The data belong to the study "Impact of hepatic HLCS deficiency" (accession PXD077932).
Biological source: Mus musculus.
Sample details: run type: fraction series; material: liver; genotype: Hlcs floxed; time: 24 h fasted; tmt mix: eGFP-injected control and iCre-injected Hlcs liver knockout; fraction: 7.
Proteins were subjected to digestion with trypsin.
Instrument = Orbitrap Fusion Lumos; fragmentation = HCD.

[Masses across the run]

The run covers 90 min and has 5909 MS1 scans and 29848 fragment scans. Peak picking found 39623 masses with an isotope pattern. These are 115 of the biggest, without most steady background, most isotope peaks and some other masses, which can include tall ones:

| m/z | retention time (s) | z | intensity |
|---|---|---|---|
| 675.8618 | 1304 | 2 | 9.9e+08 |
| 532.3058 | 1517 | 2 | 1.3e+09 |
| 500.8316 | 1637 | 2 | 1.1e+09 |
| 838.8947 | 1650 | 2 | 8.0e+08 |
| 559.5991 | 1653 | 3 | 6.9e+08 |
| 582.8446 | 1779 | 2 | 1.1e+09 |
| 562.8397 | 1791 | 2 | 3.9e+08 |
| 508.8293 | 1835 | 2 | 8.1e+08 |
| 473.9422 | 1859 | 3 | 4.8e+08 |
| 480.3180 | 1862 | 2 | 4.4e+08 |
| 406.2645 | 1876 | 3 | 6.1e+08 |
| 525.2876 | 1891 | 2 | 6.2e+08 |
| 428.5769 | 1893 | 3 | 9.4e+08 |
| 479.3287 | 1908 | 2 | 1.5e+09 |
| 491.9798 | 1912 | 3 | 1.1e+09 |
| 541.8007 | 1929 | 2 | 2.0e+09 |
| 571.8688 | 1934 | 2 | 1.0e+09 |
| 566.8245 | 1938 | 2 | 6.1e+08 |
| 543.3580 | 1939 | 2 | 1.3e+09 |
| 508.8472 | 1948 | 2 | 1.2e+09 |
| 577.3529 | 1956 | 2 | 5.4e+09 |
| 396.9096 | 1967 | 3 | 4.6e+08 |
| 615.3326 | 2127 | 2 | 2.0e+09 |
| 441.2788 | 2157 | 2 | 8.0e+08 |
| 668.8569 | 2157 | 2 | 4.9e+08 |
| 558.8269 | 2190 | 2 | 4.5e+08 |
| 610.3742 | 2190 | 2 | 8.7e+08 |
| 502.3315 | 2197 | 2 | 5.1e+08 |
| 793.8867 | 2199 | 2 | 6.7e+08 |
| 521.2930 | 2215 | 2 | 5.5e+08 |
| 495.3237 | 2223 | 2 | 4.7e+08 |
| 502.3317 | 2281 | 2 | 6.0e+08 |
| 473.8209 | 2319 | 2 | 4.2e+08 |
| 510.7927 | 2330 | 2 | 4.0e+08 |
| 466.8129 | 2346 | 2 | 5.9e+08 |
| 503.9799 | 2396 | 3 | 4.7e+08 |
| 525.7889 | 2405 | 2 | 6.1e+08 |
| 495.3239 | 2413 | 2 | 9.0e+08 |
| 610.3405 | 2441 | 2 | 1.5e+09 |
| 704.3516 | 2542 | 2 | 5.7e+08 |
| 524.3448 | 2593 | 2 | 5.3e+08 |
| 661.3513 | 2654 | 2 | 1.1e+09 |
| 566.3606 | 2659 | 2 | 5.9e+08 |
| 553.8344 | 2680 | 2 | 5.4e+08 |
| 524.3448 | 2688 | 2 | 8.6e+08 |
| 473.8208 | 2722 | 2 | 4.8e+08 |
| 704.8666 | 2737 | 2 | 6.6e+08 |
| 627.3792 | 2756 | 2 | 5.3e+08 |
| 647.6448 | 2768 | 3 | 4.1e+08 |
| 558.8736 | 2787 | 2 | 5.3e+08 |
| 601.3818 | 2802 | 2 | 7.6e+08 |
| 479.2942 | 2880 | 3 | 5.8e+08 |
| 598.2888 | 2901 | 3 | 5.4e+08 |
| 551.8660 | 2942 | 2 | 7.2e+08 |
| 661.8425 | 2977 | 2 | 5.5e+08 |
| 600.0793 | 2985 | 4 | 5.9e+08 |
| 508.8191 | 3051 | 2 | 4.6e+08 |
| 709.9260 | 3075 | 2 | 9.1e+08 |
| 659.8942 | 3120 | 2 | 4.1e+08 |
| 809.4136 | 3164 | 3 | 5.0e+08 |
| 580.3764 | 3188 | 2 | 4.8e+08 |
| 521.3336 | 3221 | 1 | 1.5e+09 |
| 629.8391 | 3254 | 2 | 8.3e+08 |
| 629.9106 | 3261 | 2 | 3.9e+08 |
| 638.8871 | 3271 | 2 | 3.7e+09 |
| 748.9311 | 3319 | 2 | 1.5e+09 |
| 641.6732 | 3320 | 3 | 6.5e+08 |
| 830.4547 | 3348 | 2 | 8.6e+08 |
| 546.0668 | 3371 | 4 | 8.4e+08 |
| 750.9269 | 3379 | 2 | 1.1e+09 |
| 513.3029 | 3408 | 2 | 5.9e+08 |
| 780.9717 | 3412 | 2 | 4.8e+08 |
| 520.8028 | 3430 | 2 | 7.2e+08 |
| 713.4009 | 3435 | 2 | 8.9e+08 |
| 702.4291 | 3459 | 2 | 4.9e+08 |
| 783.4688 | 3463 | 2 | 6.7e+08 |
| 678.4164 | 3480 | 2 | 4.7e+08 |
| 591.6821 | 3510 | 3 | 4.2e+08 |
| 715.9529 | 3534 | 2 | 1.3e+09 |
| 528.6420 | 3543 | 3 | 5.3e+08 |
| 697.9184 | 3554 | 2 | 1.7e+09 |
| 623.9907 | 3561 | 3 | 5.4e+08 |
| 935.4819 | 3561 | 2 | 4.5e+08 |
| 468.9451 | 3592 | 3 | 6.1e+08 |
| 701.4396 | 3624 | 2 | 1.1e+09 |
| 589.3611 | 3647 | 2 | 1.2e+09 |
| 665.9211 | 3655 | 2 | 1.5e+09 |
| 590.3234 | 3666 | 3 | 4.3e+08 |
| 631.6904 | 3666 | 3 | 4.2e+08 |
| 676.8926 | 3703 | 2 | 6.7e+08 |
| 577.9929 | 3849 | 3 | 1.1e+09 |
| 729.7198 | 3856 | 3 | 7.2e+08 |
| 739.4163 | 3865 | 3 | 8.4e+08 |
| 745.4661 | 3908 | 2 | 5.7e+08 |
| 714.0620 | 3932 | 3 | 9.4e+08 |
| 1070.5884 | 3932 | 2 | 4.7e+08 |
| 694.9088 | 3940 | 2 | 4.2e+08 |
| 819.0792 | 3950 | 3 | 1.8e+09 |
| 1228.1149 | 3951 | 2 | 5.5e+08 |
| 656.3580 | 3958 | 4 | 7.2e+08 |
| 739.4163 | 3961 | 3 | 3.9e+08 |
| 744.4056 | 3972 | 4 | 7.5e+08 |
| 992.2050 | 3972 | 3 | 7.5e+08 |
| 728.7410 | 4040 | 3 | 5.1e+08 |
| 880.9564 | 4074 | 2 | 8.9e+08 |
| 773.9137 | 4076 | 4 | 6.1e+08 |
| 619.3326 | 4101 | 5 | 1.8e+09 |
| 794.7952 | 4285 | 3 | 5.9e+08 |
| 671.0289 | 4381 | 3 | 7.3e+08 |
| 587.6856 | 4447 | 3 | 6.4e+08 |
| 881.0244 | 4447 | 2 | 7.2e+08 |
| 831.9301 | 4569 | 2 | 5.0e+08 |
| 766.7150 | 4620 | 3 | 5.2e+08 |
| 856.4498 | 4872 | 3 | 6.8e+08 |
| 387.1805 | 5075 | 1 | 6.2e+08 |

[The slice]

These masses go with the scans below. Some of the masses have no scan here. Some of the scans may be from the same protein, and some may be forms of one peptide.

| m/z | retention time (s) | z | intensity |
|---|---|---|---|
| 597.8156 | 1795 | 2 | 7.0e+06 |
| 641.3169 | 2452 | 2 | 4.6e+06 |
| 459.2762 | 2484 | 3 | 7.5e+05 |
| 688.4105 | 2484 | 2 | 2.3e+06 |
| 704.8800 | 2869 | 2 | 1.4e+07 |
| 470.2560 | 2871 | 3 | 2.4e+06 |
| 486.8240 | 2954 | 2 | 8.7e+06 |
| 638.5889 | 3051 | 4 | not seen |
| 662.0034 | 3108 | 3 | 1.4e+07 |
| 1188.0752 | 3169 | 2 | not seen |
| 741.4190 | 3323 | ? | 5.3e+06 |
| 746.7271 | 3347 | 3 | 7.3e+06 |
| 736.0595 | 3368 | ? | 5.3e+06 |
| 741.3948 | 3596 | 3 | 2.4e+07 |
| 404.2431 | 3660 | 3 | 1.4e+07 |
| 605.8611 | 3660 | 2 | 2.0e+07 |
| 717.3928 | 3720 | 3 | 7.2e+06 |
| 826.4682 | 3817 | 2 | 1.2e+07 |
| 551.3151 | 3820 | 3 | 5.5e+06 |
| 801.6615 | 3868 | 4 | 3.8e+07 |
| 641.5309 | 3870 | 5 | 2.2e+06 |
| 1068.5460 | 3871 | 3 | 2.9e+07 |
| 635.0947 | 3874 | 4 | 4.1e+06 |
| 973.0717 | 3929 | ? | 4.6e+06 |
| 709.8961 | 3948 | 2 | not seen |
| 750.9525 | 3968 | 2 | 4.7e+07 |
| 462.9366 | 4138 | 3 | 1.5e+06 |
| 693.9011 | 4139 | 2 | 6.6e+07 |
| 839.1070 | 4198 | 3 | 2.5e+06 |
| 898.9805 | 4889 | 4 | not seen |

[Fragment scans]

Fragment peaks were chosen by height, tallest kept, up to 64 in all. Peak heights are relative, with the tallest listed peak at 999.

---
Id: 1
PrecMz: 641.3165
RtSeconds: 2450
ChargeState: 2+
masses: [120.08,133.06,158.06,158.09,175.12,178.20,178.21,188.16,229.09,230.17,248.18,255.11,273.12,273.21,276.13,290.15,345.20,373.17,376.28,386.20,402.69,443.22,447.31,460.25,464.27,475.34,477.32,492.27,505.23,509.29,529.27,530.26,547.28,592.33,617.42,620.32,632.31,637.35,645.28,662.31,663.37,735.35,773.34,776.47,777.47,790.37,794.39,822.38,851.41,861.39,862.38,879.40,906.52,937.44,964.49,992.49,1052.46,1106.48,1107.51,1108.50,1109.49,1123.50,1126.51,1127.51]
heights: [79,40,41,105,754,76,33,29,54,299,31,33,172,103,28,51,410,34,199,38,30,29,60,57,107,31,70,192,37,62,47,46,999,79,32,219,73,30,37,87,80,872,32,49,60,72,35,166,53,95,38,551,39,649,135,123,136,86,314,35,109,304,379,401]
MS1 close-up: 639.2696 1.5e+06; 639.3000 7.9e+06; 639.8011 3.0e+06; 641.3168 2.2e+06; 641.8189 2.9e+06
Proposed sequence: (tmt)-DFQDSGLDR (99%)
Source protein: Tubulin-specific chaperone C (Tbcc, Q8VCN9)
Ions assigned:
120.08 → imm(F)
158.09 → y1-17
175.12 → y1
230.17 → tag ion
273.12 → y2-17
276.13 → internal FQ
290.15 → y2
345.20 → b1
373.17 → internal DSGL
386.20 → y3-17
443.22 → y4-17
460.25 → y4
464.27 → a2
492.27 → b2
529.27 → y5-18
530.26 → y5-17
547.28 → y5
592.33 → a3
620.32 → b3
632.31 → precursor-18^2
645.28 → y6-17
662.31 → y6
735.35 → b4
773.34 → y7-17
790.37 → y7
794.39 → a5
822.38 → b5
851.41 → a6
861.39 → b6-18
862.38 → b6-17
879.40 → b6
937.44 → y8
964.49 → a7
992.49 → b7
1107.51 → b8

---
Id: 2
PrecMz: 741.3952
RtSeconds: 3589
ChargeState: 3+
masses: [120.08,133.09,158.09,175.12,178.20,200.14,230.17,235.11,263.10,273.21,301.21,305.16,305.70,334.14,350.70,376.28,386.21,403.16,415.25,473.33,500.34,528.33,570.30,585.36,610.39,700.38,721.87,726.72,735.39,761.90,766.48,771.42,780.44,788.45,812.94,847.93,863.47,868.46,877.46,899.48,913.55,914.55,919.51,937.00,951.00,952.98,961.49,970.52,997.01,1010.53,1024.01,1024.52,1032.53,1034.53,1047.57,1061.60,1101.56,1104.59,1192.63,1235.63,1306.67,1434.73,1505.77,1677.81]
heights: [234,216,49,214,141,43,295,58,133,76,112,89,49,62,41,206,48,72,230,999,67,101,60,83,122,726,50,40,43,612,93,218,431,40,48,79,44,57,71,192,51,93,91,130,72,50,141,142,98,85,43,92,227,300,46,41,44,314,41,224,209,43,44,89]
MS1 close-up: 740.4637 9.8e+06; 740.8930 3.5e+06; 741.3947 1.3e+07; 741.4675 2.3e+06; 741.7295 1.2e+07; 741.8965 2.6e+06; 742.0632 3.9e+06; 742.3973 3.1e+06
Proposed sequence: (tmt)-ANIGDAQAMGQRPITFFR (99%)
Source protein: Alanine aminotransferase 1 (Gpt, Q8QZR5)
Ions assigned:
120.08 → imm(F)
158.09 → y1-17
175.12 → y1
230.17 → tag ion
273.21 → a1
301.21 → b1
305.16 → y2-17
415.25 → b2
500.34 → a3
528.33 → b3
570.30 → y4
585.36 → b4
700.38 → b5
721.87 → b12^2
735.39 → precursor-18^3
761.90 → y13^2
771.42 → b6
780.44 → y6
847.93 → y15^2
868.46 → b15-18^2
877.46 → b15^2
899.48 → b7
919.51 → y7-17
951.00 → b16^2
952.98 → y17-17^2
961.49 → y17^2
970.52 → b8
1024.52 → b17^2
1047.57 → y8-17
1101.56 → b9
1104.59 → y9-17
1235.63 → y10-17
1306.67 → y11-17
1434.73 → y12-17
1505.77 → y13-17
1677.81 → y15-17

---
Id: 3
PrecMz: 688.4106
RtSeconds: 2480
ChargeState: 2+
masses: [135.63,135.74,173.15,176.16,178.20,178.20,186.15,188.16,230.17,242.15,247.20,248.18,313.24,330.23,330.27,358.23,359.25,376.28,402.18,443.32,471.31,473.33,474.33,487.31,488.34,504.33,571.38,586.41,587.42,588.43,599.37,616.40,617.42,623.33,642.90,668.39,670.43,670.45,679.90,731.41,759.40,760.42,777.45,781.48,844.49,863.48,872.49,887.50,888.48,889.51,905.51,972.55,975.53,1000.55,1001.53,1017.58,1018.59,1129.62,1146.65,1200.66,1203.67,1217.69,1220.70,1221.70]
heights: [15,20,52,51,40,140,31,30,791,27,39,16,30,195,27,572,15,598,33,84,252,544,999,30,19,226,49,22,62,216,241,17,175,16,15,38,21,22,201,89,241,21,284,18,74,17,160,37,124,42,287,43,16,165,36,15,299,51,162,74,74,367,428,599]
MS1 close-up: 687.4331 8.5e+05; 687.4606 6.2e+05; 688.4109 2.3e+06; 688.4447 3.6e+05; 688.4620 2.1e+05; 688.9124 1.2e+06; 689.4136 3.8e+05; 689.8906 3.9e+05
Proposed sequence: (tmt)-QIQC(cam)LQK(tmt) (99%)
Source protein: cAMP-dependent protein kinase type I-alpha regulatory subunit (Prkar1a, Q9DBC7)
Ions assigned:
230.17 → tag ion
242.15 → internal IQ
330.23 → a1
358.23 → b1
359.25 → y1-17
376.28 → y1
402.18 → internal IQC(cam)
443.32 → a2
471.31 → b2
487.31 → y2-17
504.33 → y2
571.38 → a3
599.37 → b3
617.42 → y3
679.90 → precursor-17^2
731.41 → a4
759.40 → b4
760.42 → y4-17
777.45 → y4
844.49 → a5
872.49 → b5
888.48 → y5-17
905.51 → y5
972.55 → a6
1000.55 → b6
1018.59 → y6

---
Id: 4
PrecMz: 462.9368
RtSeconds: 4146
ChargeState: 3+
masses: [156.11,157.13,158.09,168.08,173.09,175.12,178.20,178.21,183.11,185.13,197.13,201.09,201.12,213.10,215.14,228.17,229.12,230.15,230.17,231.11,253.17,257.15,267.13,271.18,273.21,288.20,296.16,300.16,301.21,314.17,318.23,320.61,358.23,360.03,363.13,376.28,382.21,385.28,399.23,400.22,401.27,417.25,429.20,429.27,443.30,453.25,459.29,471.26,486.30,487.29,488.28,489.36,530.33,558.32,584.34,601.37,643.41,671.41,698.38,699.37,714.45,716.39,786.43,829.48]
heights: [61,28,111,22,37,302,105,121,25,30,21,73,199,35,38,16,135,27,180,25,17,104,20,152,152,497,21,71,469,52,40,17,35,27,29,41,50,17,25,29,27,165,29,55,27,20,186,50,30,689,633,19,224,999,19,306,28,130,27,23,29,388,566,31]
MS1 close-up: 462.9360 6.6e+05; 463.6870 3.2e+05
Proposed sequence: (tmt)-AWALDIAELR (99%)
Source protein: Alanine aminotransferase 1 (Gpt, Q8QZR5)
Ions assigned:
157.13 → internal AL-28
158.09 → y1-17
173.09 → internal AE-28
175.12 → y1
185.13 → internal AL
201.09 → internal AE
201.12 → internal LD-28
229.12 → internal LD
230.17 → tag ion
271.18 → y2-17
273.21 → a1
288.20 → y2
296.16 → internal IAE-18
300.16 → internal ALD
301.21 → b1
314.17 → internal IAE
399.23 → y3-18
400.22 → y3-17
417.25 → y3
429.20 → internal DIAE
459.29 → a2
471.26 → y4-17
487.29 → b2
488.28 → y4
530.33 → a3
558.32 → b3
584.34 → y5-17
601.37 → y5
643.41 → a4
671.41 → b4
698.38 → y6-18
699.37 → y6-17
716.39 → y6
786.43 → b5
829.48 → y7

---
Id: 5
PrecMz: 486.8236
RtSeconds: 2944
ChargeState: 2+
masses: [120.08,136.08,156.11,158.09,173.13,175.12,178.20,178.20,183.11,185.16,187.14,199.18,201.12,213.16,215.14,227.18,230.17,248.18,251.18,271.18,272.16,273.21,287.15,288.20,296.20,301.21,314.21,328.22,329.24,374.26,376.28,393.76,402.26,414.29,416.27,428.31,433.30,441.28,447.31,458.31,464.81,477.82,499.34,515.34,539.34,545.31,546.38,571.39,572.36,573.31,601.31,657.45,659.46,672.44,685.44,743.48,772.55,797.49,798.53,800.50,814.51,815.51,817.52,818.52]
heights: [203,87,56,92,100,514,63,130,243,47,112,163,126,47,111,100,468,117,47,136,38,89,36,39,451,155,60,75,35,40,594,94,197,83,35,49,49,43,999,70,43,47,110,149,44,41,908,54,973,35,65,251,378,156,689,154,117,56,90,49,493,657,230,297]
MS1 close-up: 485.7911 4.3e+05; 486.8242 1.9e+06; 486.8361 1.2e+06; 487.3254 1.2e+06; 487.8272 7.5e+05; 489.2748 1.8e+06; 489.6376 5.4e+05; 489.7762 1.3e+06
Proposed sequence: (tmt)-ATIGLIR (95%)
Source protein: Junction plakoglobin (Jup, Q02257) (or a close relative)
Ions assigned:
158.09 → y1-17
175.12 → y1
230.17 → tag ion
271.18 → y2-17
272.16 → internal TIG
273.21 → a1
288.20 → y2
301.21 → b1
374.26 → a2
402.26 → b2
441.28 → y4-17
458.31 → y4
477.82 → precursor-18^2
515.34 → b3
571.39 → y5
572.36 → b4
657.45 → a5
672.44 → y6
685.44 → b5
798.53 → b6

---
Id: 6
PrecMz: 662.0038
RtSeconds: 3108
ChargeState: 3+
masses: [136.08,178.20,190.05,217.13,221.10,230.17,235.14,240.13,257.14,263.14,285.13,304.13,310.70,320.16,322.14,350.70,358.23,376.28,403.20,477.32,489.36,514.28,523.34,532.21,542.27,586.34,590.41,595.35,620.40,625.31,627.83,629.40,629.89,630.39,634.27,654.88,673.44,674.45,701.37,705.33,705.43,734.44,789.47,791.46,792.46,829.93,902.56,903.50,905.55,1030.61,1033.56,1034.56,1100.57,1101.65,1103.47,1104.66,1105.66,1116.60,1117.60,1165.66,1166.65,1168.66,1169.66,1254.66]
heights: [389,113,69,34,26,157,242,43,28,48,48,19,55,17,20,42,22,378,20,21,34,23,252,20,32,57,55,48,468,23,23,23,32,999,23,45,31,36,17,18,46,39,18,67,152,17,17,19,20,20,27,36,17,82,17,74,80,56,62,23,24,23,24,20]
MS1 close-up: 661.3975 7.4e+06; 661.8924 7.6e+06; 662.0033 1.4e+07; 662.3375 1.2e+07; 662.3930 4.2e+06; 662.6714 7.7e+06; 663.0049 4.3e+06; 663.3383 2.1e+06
Proposed sequence: VYGTVFHM(ox)NQGNPFK(tmt) (95%)
Source protein: Glycine N-acyltransferase-like protein (Gm4952, Q5FW57)
Ions assigned:
136.08 → imm(Y)
230.17 → tag ion
235.14 → a2
263.14 → b2
304.13 → internal YGT-18
310.70 → y3^2
320.16 → b3
322.14 → internal YGT
376.28 → y1
403.20 → b4-18
523.34 → y2
620.40 → y3
734.44 → y4
791.46 → y5
1033.56 → y7
1116.60 → y8-64
1117.60 → y8-64+i

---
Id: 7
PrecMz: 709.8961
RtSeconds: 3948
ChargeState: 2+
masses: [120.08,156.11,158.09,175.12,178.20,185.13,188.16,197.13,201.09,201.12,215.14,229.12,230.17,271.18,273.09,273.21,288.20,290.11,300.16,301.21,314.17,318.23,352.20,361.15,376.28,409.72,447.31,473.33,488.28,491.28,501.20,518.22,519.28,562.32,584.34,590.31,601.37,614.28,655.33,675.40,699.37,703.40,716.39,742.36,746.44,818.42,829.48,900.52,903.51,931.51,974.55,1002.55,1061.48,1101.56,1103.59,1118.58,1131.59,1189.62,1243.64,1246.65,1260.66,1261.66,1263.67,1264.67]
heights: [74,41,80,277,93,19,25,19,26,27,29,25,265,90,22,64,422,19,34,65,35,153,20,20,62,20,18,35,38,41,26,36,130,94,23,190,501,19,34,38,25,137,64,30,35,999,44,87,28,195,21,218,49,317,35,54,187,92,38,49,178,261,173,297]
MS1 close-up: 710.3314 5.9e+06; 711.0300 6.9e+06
Compared with scan 4, this peptide measures about 31.99 Da heavier. The peaks in common include that scan's b1, y1, y2, y4, y5, y6 and y7. Shifted by that mass: scan 4's b2 to 519.28, b3 to 590.31, b4 to 703.40, b5 to 818.42.
Proposed sequence: (tmt)-AW(diox)ALDIAELR (90%)
Source protein: Alanine aminotransferase 1 (Gpt, Q8QZR5)
Ions assigned:
158.09 → y1-17
175.12 → y1
185.13 → internal AL
201.09 → internal AE
201.12 → internal LD-28
229.12 → internal LD
230.17 → tag ion
271.18 → y2-17
273.21 → a1
288.20 → y2
290.11 → internal W(diox)A
300.16 → internal ALD
301.21 → b1
314.17 → internal IAE
488.28 → y4
491.28 → a2
518.22 → internal W(diox)ALD
519.28 → b2
562.32 → a3
584.34 → y5-17
590.31 → b3
601.37 → y5
675.40 → a4
699.37 → y6-17
703.40 → b4
716.39 → y6
818.42 → b5
829.48 → y7
900.52 → y8
903.51 → a6
931.51 → b6
974.55 → a7
1002.55 → b7
1101.56 → y9-17
1103.59 → a8
1118.58 → y9
1131.59 → b8

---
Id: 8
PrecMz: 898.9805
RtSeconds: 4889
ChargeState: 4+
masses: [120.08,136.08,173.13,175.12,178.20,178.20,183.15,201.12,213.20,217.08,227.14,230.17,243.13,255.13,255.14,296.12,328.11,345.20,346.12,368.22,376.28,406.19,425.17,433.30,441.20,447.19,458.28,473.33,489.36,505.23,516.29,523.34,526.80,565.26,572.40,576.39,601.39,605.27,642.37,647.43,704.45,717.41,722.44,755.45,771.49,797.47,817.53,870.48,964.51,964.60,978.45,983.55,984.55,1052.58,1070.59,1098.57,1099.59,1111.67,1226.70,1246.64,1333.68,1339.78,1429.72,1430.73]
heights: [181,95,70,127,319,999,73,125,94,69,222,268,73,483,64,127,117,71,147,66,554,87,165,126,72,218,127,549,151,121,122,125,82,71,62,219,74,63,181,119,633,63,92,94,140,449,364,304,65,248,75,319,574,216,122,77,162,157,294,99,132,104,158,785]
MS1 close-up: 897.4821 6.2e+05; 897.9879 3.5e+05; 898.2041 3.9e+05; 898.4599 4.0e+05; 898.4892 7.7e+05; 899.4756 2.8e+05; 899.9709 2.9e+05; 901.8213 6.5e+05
Proposed sequence: (tmt)-DLPSIDLSLVSEDDDAIYFLGNSLGLQPK(tmt) (90%)
Source protein: Kynureninase (Kynu, Q9CXF0)
Ions assigned:
120.08 → imm(F)
136.08 → imm(Y)
230.17 → tag ion
345.20 → b1
376.28 → y1
458.28 → b2
473.33 → y2
601.39 → y3
642.37 → b4
755.45 → b5
771.49 → y5
870.48 → b6
1052.58 → b8-18
1070.59 → b8

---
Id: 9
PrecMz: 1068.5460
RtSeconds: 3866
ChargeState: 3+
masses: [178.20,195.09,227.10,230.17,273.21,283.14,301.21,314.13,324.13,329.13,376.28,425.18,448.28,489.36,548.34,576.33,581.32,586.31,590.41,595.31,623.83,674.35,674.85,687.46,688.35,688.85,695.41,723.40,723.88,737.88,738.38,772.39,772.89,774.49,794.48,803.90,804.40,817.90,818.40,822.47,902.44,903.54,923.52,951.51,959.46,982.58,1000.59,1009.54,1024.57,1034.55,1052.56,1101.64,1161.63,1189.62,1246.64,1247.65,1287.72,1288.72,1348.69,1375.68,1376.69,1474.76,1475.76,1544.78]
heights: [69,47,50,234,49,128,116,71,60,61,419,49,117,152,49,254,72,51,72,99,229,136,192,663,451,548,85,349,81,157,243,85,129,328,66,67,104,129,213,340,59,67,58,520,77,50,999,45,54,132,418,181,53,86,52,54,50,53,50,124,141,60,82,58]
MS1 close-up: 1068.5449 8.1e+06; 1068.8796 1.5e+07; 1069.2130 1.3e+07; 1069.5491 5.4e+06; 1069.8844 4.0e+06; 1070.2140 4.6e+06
Proposed sequence: (tmt)-AFQFVETHGEVC(cam)PANWTPESPTIK(tmt) (99%)
Source protein: Thioredoxin-dependent peroxide reductase, mitochondrial (Prdx3, P20108)
Ions assigned:
195.09 → internal HG
227.10 → internal PE
230.17 → tag ion
273.21 → a1
283.14 → internal PAN
301.21 → b1
314.13 → internal PES
324.13 → internal HGE
329.13 → internal C(cam)PA
376.28 → y1
425.18 → internal ETHG
448.28 → b2
489.36 → y2
548.34 → a3
576.33 → b3
586.31 → b8-18^2
590.41 → y3
595.31 → b8^2
623.83 → b9^2
687.46 → y4
688.35 → b10^2
688.85 → b10^2+i
695.41 → a4
723.40 → b4
737.88 → b11^2
738.38 → b11^2+i
774.49 → y5
794.48 → a5
817.90 → b12^2
818.40 → b12^2+i
822.47 → b5
903.54 → y6
923.52 → a6
951.51 → b6
982.58 → y7-18
1000.59 → y7
1024.57 → a7
1034.55 → b7-18
1052.56 → b7
1101.64 → y8
1161.63 → a8
1189.62 → b8
1246.64 → b9
1247.65 → b9+i
1287.72 → y9
1288.72 → y9+i
1375.68 → b10
1376.69 → b10+i
1474.76 → b11
1475.76 → b11+i

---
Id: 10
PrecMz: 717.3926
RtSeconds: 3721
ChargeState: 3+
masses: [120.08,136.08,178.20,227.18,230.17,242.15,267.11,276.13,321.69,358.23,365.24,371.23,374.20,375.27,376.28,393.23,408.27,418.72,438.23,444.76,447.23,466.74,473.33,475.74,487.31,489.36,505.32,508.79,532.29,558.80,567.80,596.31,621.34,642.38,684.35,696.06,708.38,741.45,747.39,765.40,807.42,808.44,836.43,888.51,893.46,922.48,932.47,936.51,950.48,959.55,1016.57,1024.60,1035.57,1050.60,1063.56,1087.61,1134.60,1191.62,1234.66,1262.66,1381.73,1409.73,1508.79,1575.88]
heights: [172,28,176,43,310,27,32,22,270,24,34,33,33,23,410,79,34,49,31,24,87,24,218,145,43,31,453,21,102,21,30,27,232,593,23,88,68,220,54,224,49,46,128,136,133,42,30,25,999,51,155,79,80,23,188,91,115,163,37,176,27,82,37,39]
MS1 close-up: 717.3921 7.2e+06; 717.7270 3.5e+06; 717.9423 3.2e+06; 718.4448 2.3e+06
Proposed sequence: (tmt)-YLN(deam)SGAGGLAGAFVHEK(tmt) (98%)
Source protein: Kynureninase (Kynu, Q9CXF0)
Ions assigned:
120.08 → imm(F)
136.08 → imm(Y)
230.17 → tag ion
242.15 → internal GLA
267.11 → internal HE
276.13 → internal GAF
321.69 → y3^2
365.24 → a1
371.23 → y4^2
376.28 → y1
393.23 → b1
444.76 → y5^2
487.31 → y2-18
505.32 → y2
508.79 → y7^2
621.34 → b3
642.38 → y3
708.38 → b4
741.45 → y4
747.39 → b5-18
765.40 → b5
808.44 → a6
836.43 → b6
888.51 → y5
893.46 → b7
922.48 → a8
932.47 → b8-18
950.48 → b8
959.55 → y6
1016.57 → y7
1035.57 → a9
1063.56 → b9
1087.61 → y8
1134.60 → b10
1191.62 → b11
1234.66 → a12
1262.66 → b12
1381.73 → a13
1409.73 → b13
1508.79 → b14

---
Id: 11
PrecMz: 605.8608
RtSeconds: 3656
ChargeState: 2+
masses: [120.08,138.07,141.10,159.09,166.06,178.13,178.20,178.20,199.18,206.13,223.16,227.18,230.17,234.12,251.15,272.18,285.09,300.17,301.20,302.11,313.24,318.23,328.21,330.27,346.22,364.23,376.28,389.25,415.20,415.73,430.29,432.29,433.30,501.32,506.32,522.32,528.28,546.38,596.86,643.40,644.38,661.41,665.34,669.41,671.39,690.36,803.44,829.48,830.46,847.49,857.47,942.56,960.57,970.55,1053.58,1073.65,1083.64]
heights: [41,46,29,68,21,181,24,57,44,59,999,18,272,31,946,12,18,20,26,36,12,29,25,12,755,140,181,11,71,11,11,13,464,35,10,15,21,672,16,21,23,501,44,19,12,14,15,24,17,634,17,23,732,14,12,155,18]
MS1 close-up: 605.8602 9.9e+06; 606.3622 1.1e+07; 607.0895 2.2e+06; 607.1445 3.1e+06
Proposed sequence: HLLWDLGK(tmt) (99%)
Source protein: Succinate dehydrogenase cytochrome b560 subunit, mitochondrial (Sdhc, Q9CZB0)
Ions assigned:
159.09 → imm(W)
199.18 → internal LL-28
223.16 → a2
227.18 → internal LL
230.17 → tag ion
251.15 → b2
272.18 → internal LW-28
300.17 → internal LW
302.11 → internal WD
346.22 → b3-18
364.23 → b3
376.28 → y1
415.20 → internal LWD
415.73 → y5-17^2
433.30 → y2
528.28 → internal LLWD
546.38 → y3
596.86 → precursor-18^2
643.40 → y4-18
644.38 → y4-17
661.41 → y4
665.34 → b5
829.48 → y5-18
830.46 → y5-17
847.49 → y5
942.56 → y6-18
960.57 → y6
1073.65 → y7

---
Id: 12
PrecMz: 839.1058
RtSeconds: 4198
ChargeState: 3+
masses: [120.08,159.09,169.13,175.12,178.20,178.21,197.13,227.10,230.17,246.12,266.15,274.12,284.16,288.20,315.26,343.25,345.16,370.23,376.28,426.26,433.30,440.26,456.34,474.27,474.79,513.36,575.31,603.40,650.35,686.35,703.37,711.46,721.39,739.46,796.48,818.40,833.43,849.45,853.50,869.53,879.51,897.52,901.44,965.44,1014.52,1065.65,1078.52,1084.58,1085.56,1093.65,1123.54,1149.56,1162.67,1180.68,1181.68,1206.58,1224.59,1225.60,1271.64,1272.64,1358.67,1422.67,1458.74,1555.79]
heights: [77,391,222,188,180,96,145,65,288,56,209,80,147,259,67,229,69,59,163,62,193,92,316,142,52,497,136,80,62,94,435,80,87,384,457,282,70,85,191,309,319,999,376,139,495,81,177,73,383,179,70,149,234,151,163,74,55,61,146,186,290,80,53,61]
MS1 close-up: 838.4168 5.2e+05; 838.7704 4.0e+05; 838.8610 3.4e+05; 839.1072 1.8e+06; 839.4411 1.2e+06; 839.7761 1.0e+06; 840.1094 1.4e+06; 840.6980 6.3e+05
Proposed sequence: (tmt)-LLGPEGTPVSWALM(ox)DQTGEIR (99%)
Source protein: Glycine N-acyltransferase-like protein (Gm4952, Q5FW57)
Ions assigned:
159.09 → imm(W)
169.13 → internal PV-28
175.12 → y1
197.13 → internal PV
227.10 → internal PE
230.17 → tag ion
246.12 → internal SW-28
266.15 → internal PVS-18
274.12 → internal SW
284.16 → internal PVS
288.20 → y2
315.26 → a1
343.25 → b1
345.16 → internal SWA
456.34 → b2
474.27 → y4
513.36 → b3
575.31 → y5
686.35 → y6-17
703.37 → y6
711.46 → a5
739.46 → b5
796.48 → b6
818.40 → y7
833.43 → precursor-17^3
869.53 → a7
879.51 → b7-18
897.52 → b7
901.44 → y8-64
965.44 → y8
1014.52 → y9-64
1065.65 → a9
1078.52 → y9
1085.56 → y10-64
1093.65 → b9
1149.56 → y10
1162.67 → b10-18
1180.68 → b10
1181.68 → b10+i
1271.64 → y11-64
1272.64 → y11-64+i
1358.67 → y12-64
1422.67 → y12

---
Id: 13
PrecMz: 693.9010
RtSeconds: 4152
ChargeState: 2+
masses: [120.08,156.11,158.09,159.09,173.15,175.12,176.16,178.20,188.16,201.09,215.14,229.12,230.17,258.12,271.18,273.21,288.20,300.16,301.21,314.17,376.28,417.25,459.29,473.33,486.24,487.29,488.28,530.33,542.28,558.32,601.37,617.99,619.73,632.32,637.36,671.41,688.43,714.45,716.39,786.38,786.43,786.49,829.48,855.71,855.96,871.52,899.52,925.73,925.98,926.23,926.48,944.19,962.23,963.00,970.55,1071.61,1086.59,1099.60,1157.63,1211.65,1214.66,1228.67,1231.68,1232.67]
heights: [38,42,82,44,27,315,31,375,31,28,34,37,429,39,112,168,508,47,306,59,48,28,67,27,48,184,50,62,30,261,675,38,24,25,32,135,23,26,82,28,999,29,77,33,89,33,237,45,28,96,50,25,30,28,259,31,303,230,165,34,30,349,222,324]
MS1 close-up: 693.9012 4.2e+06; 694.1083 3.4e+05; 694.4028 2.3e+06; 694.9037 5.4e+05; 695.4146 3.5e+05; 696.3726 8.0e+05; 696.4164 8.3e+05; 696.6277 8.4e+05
The same neutral mass as scan 4, at another charge and at about the same time. Recurring here: that scan's b5, y1, y2, y3, y4, y5, y6 and y7.
Proposed sequence: (tmt)-AWALDIAELR (99%)
Source protein: Alanine aminotransferase 1 (Gpt, Q8QZR5)
Ions assigned:
158.09 → y1-17
159.09 → imm(W)
175.12 → y1
201.09 → internal AE
229.12 → internal LD
230.17 → tag ion
258.12 → internal WA
271.18 → y2-17
273.21 → a1
288.20 → y2
300.16 → internal ALD
301.21 → b1
314.17 → internal IAE
417.25 → y3
459.29 → a2
486.24 → internal WALD
487.29 → b2
488.28 → y4
530.33 → a3
558.32 → b3
601.37 → y5
671.41 → b4
716.39 → y6
786.43 → b5
829.48 → y7
871.52 → a6
899.52 → b6
970.55 → b7
1071.61 → a8
1086.59 → y9
1099.60 → b8

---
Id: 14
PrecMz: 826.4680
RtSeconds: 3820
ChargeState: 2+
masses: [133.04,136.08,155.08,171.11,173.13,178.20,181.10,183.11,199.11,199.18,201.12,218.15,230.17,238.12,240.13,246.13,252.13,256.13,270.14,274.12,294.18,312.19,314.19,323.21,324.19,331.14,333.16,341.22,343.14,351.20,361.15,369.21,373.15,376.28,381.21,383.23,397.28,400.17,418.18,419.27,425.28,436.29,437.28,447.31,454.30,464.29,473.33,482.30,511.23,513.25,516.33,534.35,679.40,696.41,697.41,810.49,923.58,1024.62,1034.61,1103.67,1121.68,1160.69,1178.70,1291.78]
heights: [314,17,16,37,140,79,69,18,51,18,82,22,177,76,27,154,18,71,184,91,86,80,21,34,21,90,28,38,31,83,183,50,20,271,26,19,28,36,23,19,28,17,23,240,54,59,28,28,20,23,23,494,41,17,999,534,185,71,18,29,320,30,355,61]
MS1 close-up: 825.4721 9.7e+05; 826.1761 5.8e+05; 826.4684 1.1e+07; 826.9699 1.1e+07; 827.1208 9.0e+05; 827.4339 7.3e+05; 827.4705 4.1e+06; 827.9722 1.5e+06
Proposed sequence: SLC(cam)LGPTLIYSAK(tmt) (99%)
Source protein: Succinate dehydrogenase cytochrome b560 subunit, mitochondrial (Sdhc, Q9CZB0)
Ions assigned:
133.04 → imm(C(cam))
136.08 → imm(Y)
155.08 → internal GP
171.11 → internal LG
173.13 → a2
181.10 → internal PT-18
183.11 → b2-18
199.11 → internal PT
201.12 → b2
230.17 → tag ion
238.12 → internal GPT-18
246.13 → internal LC(cam)-28
256.13 → internal GPT
274.12 → internal LC(cam)
294.18 → internal PTL-18
312.19 → internal PTL
331.14 → internal C(cam)LG
333.16 → a3
343.14 → b3-18
361.15 → b3
369.21 → internal LGPT
376.28 → y1
425.28 → internal PTLI
447.31 → y2
513.25 → b5-18
516.33 → y3-18
534.35 → y3
679.40 → y4-18
697.41 → y4
810.49 → y5
923.58 → y6
1024.62 → y7
1103.67 → y8-18
1121.68 → y8
1160.69 → y9-18
1178.70 → y9
1291.78 → y10

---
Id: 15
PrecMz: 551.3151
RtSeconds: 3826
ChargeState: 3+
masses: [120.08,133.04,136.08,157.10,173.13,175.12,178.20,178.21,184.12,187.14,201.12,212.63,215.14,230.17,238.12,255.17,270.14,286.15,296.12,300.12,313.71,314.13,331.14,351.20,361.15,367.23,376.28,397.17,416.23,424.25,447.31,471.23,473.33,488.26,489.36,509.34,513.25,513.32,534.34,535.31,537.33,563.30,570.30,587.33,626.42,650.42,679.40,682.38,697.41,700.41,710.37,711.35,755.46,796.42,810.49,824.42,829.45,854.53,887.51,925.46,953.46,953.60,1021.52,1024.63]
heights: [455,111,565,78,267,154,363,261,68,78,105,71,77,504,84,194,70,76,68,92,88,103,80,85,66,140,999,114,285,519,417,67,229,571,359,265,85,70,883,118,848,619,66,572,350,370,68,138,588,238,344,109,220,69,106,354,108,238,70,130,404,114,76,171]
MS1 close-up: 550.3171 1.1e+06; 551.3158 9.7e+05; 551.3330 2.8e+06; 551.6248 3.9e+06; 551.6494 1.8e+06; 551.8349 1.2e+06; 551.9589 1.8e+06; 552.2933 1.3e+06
Same neutral mass as scan 14, in a different charge state and at about the same time. The peaks in common include that scan's b2, b3, y1, y2, y3, y4, y5 and y7.
Proposed sequence: SLC(cam)LGPTLIYSAK(tmt) (99%)
Source protein: Succinate dehydrogenase cytochrome b560 subunit, mitochondrial (Sdhc, Q9CZB0)
Ions assigned:
133.04 → imm(C(cam))
136.08 → imm(Y)
173.13 → a2
201.12 → b2
230.17 → tag ion
331.14 → internal C(cam)LG
361.15 → b3
376.28 → y1
447.31 → y2
513.25 → b5-18
534.34 → y3
679.40 → y4-18
697.41 → y4
711.35 → b7-18
810.49 → y5
1024.63 → y7

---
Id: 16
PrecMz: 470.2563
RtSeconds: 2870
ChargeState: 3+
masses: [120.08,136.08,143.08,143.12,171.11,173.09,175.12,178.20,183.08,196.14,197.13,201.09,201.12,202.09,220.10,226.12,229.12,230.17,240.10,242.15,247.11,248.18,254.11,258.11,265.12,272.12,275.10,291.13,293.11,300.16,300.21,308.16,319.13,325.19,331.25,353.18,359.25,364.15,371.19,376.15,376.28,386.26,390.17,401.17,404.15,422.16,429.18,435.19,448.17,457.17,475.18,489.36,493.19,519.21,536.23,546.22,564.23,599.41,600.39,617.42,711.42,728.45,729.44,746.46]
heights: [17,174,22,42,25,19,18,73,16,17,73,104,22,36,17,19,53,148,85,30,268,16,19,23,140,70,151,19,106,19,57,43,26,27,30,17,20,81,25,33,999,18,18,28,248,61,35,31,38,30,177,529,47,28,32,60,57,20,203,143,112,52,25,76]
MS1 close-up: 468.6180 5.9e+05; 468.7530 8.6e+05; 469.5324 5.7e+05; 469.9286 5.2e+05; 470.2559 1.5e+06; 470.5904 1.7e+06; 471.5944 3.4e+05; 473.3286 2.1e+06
Proposed sequence: EYEAAVEQLK(tmt) (99%)
Source protein: ATPase family AAA domain-containing protein 3A (Atad3a, Q925I1)
Ions assigned:
136.08 → imm(Y)
143.08 → internal AA
143.12 → internal AV-28
171.11 → internal AV
173.09 → internal EA-28
183.08 → internal EA-18
201.09 → internal EA
201.12 → internal VE-28
229.12 → internal VE
230.17 → tag ion
240.10 → internal EQ-18
242.15 → internal QL
254.11 → internal EAA-18
258.11 → internal EQ
265.12 → a2
272.12 → internal EAA
275.10 → b2-18
293.11 → b2
300.16 → internal AVE
353.18 → internal EQL-18
359.25 → y1-17
364.15 → internal YEA
371.19 → internal EQL
376.28 → y1
404.15 → b3-18
422.16 → b3
435.19 → internal YEAA
475.18 → b4-18
489.36 → y2
493.19 → b4
536.23 → a5
546.22 → b5-18
564.23 → b5
599.41 → y3-18
600.39 → y3-17
617.42 → y3
728.45 → y4-18
729.44 → y4-17
746.46 → y4

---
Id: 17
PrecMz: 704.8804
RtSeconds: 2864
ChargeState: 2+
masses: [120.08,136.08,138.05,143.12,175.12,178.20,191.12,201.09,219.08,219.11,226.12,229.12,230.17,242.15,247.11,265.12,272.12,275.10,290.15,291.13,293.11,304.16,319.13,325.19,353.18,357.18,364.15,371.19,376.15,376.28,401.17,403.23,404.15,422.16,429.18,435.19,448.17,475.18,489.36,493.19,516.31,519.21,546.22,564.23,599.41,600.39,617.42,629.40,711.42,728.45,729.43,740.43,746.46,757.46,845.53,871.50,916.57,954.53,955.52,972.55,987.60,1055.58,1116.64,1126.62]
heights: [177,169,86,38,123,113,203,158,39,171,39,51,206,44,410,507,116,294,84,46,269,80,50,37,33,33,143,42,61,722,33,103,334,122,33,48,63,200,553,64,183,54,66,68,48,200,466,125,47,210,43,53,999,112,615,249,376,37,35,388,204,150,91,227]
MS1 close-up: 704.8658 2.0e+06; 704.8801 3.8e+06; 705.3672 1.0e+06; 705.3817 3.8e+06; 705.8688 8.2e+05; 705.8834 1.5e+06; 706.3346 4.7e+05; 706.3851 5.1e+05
The same neutral mass as scan 16, at another charge and at about the same time. The peaks in common include scan 16's b2, b3, b4, b5, y1, y2, y3 and y4.
Proposed sequence: EYEAAVEQLK(tmt) (99%)
Source protein: ATPase family AAA domain-containing protein 3A (Atad3a, Q925I1)
Ions assigned:
136.08 → imm(Y)
201.09 → internal EA
229.12 → internal VE
230.17 → tag ion
242.15 → internal QL
265.12 → a2
272.12 → internal EAA
275.10 → b2-18
293.11 → b2
353.18 → internal EQL-18
357.18 → internal VEQ
364.15 → internal YEA
371.19 → internal EQL
376.28 → y1
404.15 → b3-18
422.16 → b3
435.19 → internal YEAA
475.18 → b4-18
489.36 → y2
493.19 → b4
546.22 → b5-18
564.23 → b5
599.41 → y3-18
600.39 → y3-17
617.42 → y3
728.45 → y4-18
729.43 → y4-17
746.46 → y4
845.53 → y5
916.57 → y6
987.60 → y7
1116.64 → y8

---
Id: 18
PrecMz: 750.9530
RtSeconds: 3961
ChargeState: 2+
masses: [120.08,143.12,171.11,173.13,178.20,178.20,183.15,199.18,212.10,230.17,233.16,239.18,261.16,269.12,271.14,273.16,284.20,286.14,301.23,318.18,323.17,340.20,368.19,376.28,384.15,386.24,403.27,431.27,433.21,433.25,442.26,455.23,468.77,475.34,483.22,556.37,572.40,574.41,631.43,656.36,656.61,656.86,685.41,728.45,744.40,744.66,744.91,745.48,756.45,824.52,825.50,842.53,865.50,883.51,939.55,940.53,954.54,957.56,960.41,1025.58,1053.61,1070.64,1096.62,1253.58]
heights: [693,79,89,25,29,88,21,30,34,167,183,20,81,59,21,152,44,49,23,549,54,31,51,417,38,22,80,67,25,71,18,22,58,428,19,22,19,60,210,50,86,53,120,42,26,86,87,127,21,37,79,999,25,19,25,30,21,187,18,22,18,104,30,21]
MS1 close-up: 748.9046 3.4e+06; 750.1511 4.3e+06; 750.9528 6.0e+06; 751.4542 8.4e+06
Proposed sequence: GLFIIDPNGVVK(tmt) (99%)
Source protein: Thioredoxin-dependent peroxide reductase, mitochondrial (Prdx3, P20108)
Ions assigned:
120.08 → imm(F)
143.12 → a2
171.11 → b2
212.10 → internal PN
230.17 → tag ion
233.16 → internal LF-28
261.16 → internal LF
269.12 → internal PNG
271.14 → internal NGV
318.18 → b3
368.19 → internal PNGV
376.28 → y1
384.15 → internal DPNG
403.27 → a4
431.27 → b4
475.34 → y2
574.41 → y3
631.43 → y4
728.45 → y5-17
745.48 → y5
825.50 → y6-17
842.53 → y6
939.55 → y7-18
940.53 → y7-17
957.56 → y7
1053.61 → y8-17
1070.64 → y8

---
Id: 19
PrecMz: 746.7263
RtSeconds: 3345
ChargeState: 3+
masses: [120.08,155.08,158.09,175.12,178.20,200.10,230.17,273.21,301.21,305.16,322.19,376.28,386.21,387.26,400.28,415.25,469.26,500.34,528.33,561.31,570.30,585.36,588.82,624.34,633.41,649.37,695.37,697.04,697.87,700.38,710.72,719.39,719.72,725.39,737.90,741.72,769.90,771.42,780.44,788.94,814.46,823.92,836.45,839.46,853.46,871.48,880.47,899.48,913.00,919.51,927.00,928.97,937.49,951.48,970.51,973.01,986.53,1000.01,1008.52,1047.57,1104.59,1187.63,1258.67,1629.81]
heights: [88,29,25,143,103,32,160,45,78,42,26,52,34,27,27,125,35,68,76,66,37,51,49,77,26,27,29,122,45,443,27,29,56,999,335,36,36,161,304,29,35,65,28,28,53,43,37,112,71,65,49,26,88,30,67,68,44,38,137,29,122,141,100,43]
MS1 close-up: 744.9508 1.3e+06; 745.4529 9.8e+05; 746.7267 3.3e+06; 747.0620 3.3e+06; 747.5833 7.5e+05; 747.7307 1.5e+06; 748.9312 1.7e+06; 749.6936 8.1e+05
Compared with scan 2, the neutral mass is about 15.99 Da heavier. Recurring here: that scan's b4, b5, b6, b7, b8, y1, y4 and y6. Moved by the same mass, divided by the ion's charge: scan 2's y13^2 to 769.90.
Proposed sequence: (tmt)-ANIGDAQAM(ox)GQRPITFFR (99%)
Source protein: Alanine aminotransferase 1 (Gpt, Q8QZR5)
Ions assigned:
120.08 → imm(F)
158.09 → y1-17
175.12 → y1
230.17 → tag ion
273.21 → a1
301.21 → b1
305.16 → y2-17
322.19 → y2
387.26 → a2
415.25 → b2
469.26 → y3
500.34 → a3
528.33 → b3
561.31 → y9^2
570.30 → y4
585.36 → b4
700.38 → b5
725.39 → precursor-64^3
737.90 → y13-64^2
769.90 → y13^2
771.42 → b6
780.44 → y6
871.48 → a7
899.48 → b7
919.51 → y7-17
970.51 → b8
1047.57 → y8-17
1104.59 → y9-17

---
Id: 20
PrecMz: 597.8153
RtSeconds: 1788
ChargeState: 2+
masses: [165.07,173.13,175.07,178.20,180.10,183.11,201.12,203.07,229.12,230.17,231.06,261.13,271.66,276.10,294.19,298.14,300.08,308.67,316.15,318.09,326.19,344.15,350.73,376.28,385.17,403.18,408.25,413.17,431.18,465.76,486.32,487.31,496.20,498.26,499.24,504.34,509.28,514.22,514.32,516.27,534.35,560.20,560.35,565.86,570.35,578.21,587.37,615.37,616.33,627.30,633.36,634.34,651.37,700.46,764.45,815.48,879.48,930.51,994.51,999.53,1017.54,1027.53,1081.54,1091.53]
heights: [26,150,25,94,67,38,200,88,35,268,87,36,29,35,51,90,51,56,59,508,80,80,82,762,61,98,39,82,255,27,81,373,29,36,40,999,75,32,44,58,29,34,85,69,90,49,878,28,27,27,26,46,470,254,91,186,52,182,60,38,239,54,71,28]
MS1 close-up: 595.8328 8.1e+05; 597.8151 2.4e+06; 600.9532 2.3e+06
Proposed sequence: ISDDLM(ox)QK(tmt) (99%)
Source protein: 26S proteasome non-ATPase regulatory subunit 3 (Psmd3, P14685)
Ions assigned:
173.13 → a2
175.07 → internal SD-28
183.11 → b2-18
201.12 → b2
203.07 → internal SD
229.12 → internal DL
230.17 → tag ion
231.06 → internal DD
261.13 → internal LM(ox)
276.10 → internal M(ox)Q
298.14 → b3-18
300.08 → internal SDD-18
316.15 → b3
318.09 → internal SDD
344.15 → internal DDL
376.28 → y1
403.18 → a4
413.17 → b4-18
431.18 → b4
486.32 → y2-18
487.31 → y2-17
504.34 → y2
587.37 → y3-64
627.30 → b6-64
633.36 → y3-18
634.34 → y3-17
651.37 → y3
700.46 → y4-64
764.45 → y4
815.48 → y5-64
879.48 → y5
930.51 → y6-64
994.51 → y6
1017.54 → y7-64
1081.54 → y7

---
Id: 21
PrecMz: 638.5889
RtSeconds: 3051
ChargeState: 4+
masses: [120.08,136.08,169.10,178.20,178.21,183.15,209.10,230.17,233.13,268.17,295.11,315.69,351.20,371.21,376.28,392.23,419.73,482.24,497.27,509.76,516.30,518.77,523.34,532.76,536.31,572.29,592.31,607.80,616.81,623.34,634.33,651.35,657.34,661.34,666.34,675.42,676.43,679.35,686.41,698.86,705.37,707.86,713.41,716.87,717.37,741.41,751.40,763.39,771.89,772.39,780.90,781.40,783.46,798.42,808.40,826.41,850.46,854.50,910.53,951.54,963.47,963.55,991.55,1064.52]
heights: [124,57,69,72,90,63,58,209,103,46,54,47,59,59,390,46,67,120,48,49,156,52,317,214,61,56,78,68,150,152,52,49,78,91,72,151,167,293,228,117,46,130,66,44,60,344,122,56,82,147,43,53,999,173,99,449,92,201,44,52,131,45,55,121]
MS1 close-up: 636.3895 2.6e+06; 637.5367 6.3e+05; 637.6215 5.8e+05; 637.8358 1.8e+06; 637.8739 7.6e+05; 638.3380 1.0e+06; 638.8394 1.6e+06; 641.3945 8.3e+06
Proposed sequence: (tmt)-STSSSFHTPAVTQHAPYFK(tmt) (99%)
Source protein: Thioredoxin-dependent peroxide reductase, mitochondrial (Prdx3, P20108)
Ions assigned:
120.08 → imm(F)
136.08 → imm(Y)
169.10 → internal PA
209.10 → internal HA
230.17 → tag ion
268.17 → internal PAV
376.28 → y1
392.23 → y4^2
482.24 → b7^2
497.27 → internal PAVTQ
523.34 → y2
532.76 → b8^2
572.29 → b9-18^2
592.31 → b4
607.80 → b10-18^2
616.81 → b10^2
634.33 → precursor-17^4
651.35 → a5
657.34 → b11-18^2
661.34 → b5-18
666.34 → b11^2
679.35 → b5
686.41 → y3
707.86 → b12-18^2
716.87 → b12^2
717.37 → b12^2+i
771.89 → b13-18^2
772.39 → b13-18^2+i
780.90 → b13^2
781.40 → b13^2+i
783.46 → y4
798.42 → a6
808.40 → b6-18
826.41 → b6
854.50 → y5
963.47 → b7
991.55 → y6
1064.52 → b8

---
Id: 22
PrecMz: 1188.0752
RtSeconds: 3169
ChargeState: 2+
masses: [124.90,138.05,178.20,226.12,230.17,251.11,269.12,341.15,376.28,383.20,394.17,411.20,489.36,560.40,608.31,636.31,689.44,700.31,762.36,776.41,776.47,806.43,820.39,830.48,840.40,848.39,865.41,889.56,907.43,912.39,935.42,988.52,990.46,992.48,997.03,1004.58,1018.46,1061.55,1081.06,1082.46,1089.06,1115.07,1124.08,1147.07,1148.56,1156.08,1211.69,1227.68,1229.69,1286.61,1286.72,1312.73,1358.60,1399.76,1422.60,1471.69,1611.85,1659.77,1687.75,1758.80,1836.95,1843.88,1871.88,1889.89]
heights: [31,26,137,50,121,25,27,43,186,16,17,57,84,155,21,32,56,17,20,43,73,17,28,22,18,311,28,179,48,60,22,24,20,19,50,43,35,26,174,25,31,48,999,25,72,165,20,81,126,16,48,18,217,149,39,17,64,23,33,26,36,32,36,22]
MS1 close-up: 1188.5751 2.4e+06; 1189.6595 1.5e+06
Proposed sequence: (ac)-M(ox)ERPQPDSM(ox)PQDLSEALK(tmt) (99%)
Source protein: Heme oxygenase 1 (Hmox1, P14901)
Ions assigned:
230.17 → tag ion
341.15 → internal QPD
376.28 → y1
383.20 → internal ERP
411.20 → b3-64
489.36 → y2
560.40 → y3
636.31 → b5-64
689.44 → y4
700.31 → b5
776.47 → y5
848.39 → b7-64
889.56 → y6
912.39 → b7
935.42 → b8-64
1004.58 → y7
1082.46 → b9-64
1156.08 → precursor-64^2
1211.69 → y9-18
1229.69 → y9
1312.73 → y10-64
1399.76 → y11-64
1422.60 → b12-64
1611.85 → y13-64
1836.95 → y15-64

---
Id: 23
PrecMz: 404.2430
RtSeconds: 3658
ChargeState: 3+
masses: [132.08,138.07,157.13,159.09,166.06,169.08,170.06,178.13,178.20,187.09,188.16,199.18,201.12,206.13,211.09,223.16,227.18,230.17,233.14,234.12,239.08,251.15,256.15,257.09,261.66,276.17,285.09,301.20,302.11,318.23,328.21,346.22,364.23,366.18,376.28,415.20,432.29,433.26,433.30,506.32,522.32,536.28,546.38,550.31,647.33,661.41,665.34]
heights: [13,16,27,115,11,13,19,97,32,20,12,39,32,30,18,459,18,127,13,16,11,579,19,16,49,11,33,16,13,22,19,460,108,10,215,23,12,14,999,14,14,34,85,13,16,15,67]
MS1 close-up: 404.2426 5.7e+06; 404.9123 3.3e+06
Same neutral mass as scan 11, at another charge and at about the same time. Recurring here: scan 11's b2, b3, b5, y1, y2, y3 and y4.
Proposed sequence: HLLWDLGK(tmt) (99%)
Source protein: Succinate dehydrogenase cytochrome b560 subunit, mitochondrial (Sdhc, Q9CZB0)
Ions assigned:
159.09 → imm(W)
199.18 → internal LL-28
223.16 → a2
227.18 → internal LL
230.17 → tag ion
233.14 → b2-18
251.15 → b2
302.11 → internal WD
346.22 → b3-18
364.23 → b3
376.28 → y1
415.20 → internal LWD
433.30 → y2
522.32 → a4
546.38 → y3
550.31 → b4
647.33 → b5-18
661.41 → y4
665.34 → b5

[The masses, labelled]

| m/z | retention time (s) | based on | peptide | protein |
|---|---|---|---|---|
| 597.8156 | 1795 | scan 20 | ISDDLM(ox)QK(tmt) | Psmd3 |
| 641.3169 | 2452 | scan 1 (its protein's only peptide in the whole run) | (tmt)-DFQDSGLDR | Tbcc (rests on one peptide) |
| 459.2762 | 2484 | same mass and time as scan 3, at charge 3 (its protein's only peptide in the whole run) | (tmt)-QIQC(cam)LQK(tmt) | Prkar1a (rests on one peptide) |
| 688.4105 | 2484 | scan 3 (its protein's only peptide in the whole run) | (tmt)-QIQC(cam)LQK(tmt) | Prkar1a (rests on one peptide) |
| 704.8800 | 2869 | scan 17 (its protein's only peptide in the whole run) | EYEAAVEQLK(tmt) | Atad3a (rests on one peptide) |
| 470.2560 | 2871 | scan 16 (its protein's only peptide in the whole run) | EYEAAVEQLK(tmt) | Atad3a (rests on one peptide) |
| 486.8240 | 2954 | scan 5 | (tmt)-ATIGLIR | Jup (or a close relative) |
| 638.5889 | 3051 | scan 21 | (tmt)-STSSSFHTPAVTQHAPYFK(tmt) | Prdx3 |
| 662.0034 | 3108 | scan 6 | VYGTVFHM(ox)NQGNPFK(tmt) | Gm4952 |
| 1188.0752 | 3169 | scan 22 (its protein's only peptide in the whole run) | (ac)-M(ox)ERPQPDSM(ox)PQDLSEALK(tmt) | Hmox1 (rests on one peptide) |
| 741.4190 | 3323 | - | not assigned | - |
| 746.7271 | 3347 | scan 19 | (tmt)-ANIGDAQAM(ox)GQRPITFFR | Gpt |
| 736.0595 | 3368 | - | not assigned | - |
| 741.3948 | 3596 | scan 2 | (tmt)-ANIGDAQAMGQRPITFFR | Gpt |
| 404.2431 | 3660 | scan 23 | HLLWDLGK(tmt) | Sdhc |
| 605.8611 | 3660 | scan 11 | HLLWDLGK(tmt) | Sdhc |
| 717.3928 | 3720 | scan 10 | (tmt)-YLN(deam)SGAGGLAGAFVHEK(tmt) | Kynu |
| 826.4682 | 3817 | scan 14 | SLC(cam)LGPTLIYSAK(tmt) | Sdhc |
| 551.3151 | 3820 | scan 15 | SLC(cam)LGPTLIYSAK(tmt) | Sdhc |
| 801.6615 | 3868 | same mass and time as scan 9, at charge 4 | (tmt)-AFQFVETHGEVC(cam)PANWTPESPTIK(tmt) | Prdx3 |
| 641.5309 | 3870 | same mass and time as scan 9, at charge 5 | (tmt)-AFQFVETHGEVC(cam)PANWTPESPTIK(tmt) | Prdx3 |
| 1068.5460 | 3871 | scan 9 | (tmt)-AFQFVETHGEVC(cam)PANWTPESPTIK(tmt) | Prdx3 |
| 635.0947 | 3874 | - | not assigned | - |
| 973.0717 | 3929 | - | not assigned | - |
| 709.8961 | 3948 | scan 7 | (tmt)-AW(diox)ALDIAELR | Gpt |
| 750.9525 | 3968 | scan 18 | GLFIIDPNGVVK(tmt) | Prdx3 |
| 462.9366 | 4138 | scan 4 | (tmt)-AWALDIAELR | Gpt |
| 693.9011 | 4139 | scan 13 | (tmt)-AWALDIAELR | Gpt |
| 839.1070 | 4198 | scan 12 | (tmt)-LLGPEGTPVSWALM(ox)DQTGEIR | Gm4952 |
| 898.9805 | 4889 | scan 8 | (tmt)-DLPSIDLSLVSEDDDAIYFLGNSLGLQPK(tmt) | Kynu |

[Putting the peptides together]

- Scans 2, 4, 7, 13 and 19: 2 peptides of Alanine aminotransferase 1 (Gpt, Q8QZR5). These scans cover residues 66-83 and 213-222 of its 496 residues.
- Scans 6 and 12: 2 peptides of Glycine N-acyltransferase-like protein (Gm4952, Q5FW57). These scans cover residues 27-41 and 209-229 of its 296 residues.
- Scans 8 and 10: 2 peptides of Kynureninase (Kynu, Q9CXF0). These scans cover residues 53-81 and 277-293 of its 464 residues.
- Scans 9, 18 and 21: 3 peptides of Thioredoxin-dependent peroxide reductase, mitochondrial (Prdx3, P20108). These scans cover residues 56-74, 186-197 and 219-242 of its 257 residues.
- Scans 11, 14, 15 and 23: 2 peptides of Succinate dehydrogenase cytochrome b560 subunit, mitochondrial (Sdhc, Q9CZB0). These scans cover residues 105-117 and 134-141 of its 169 residues.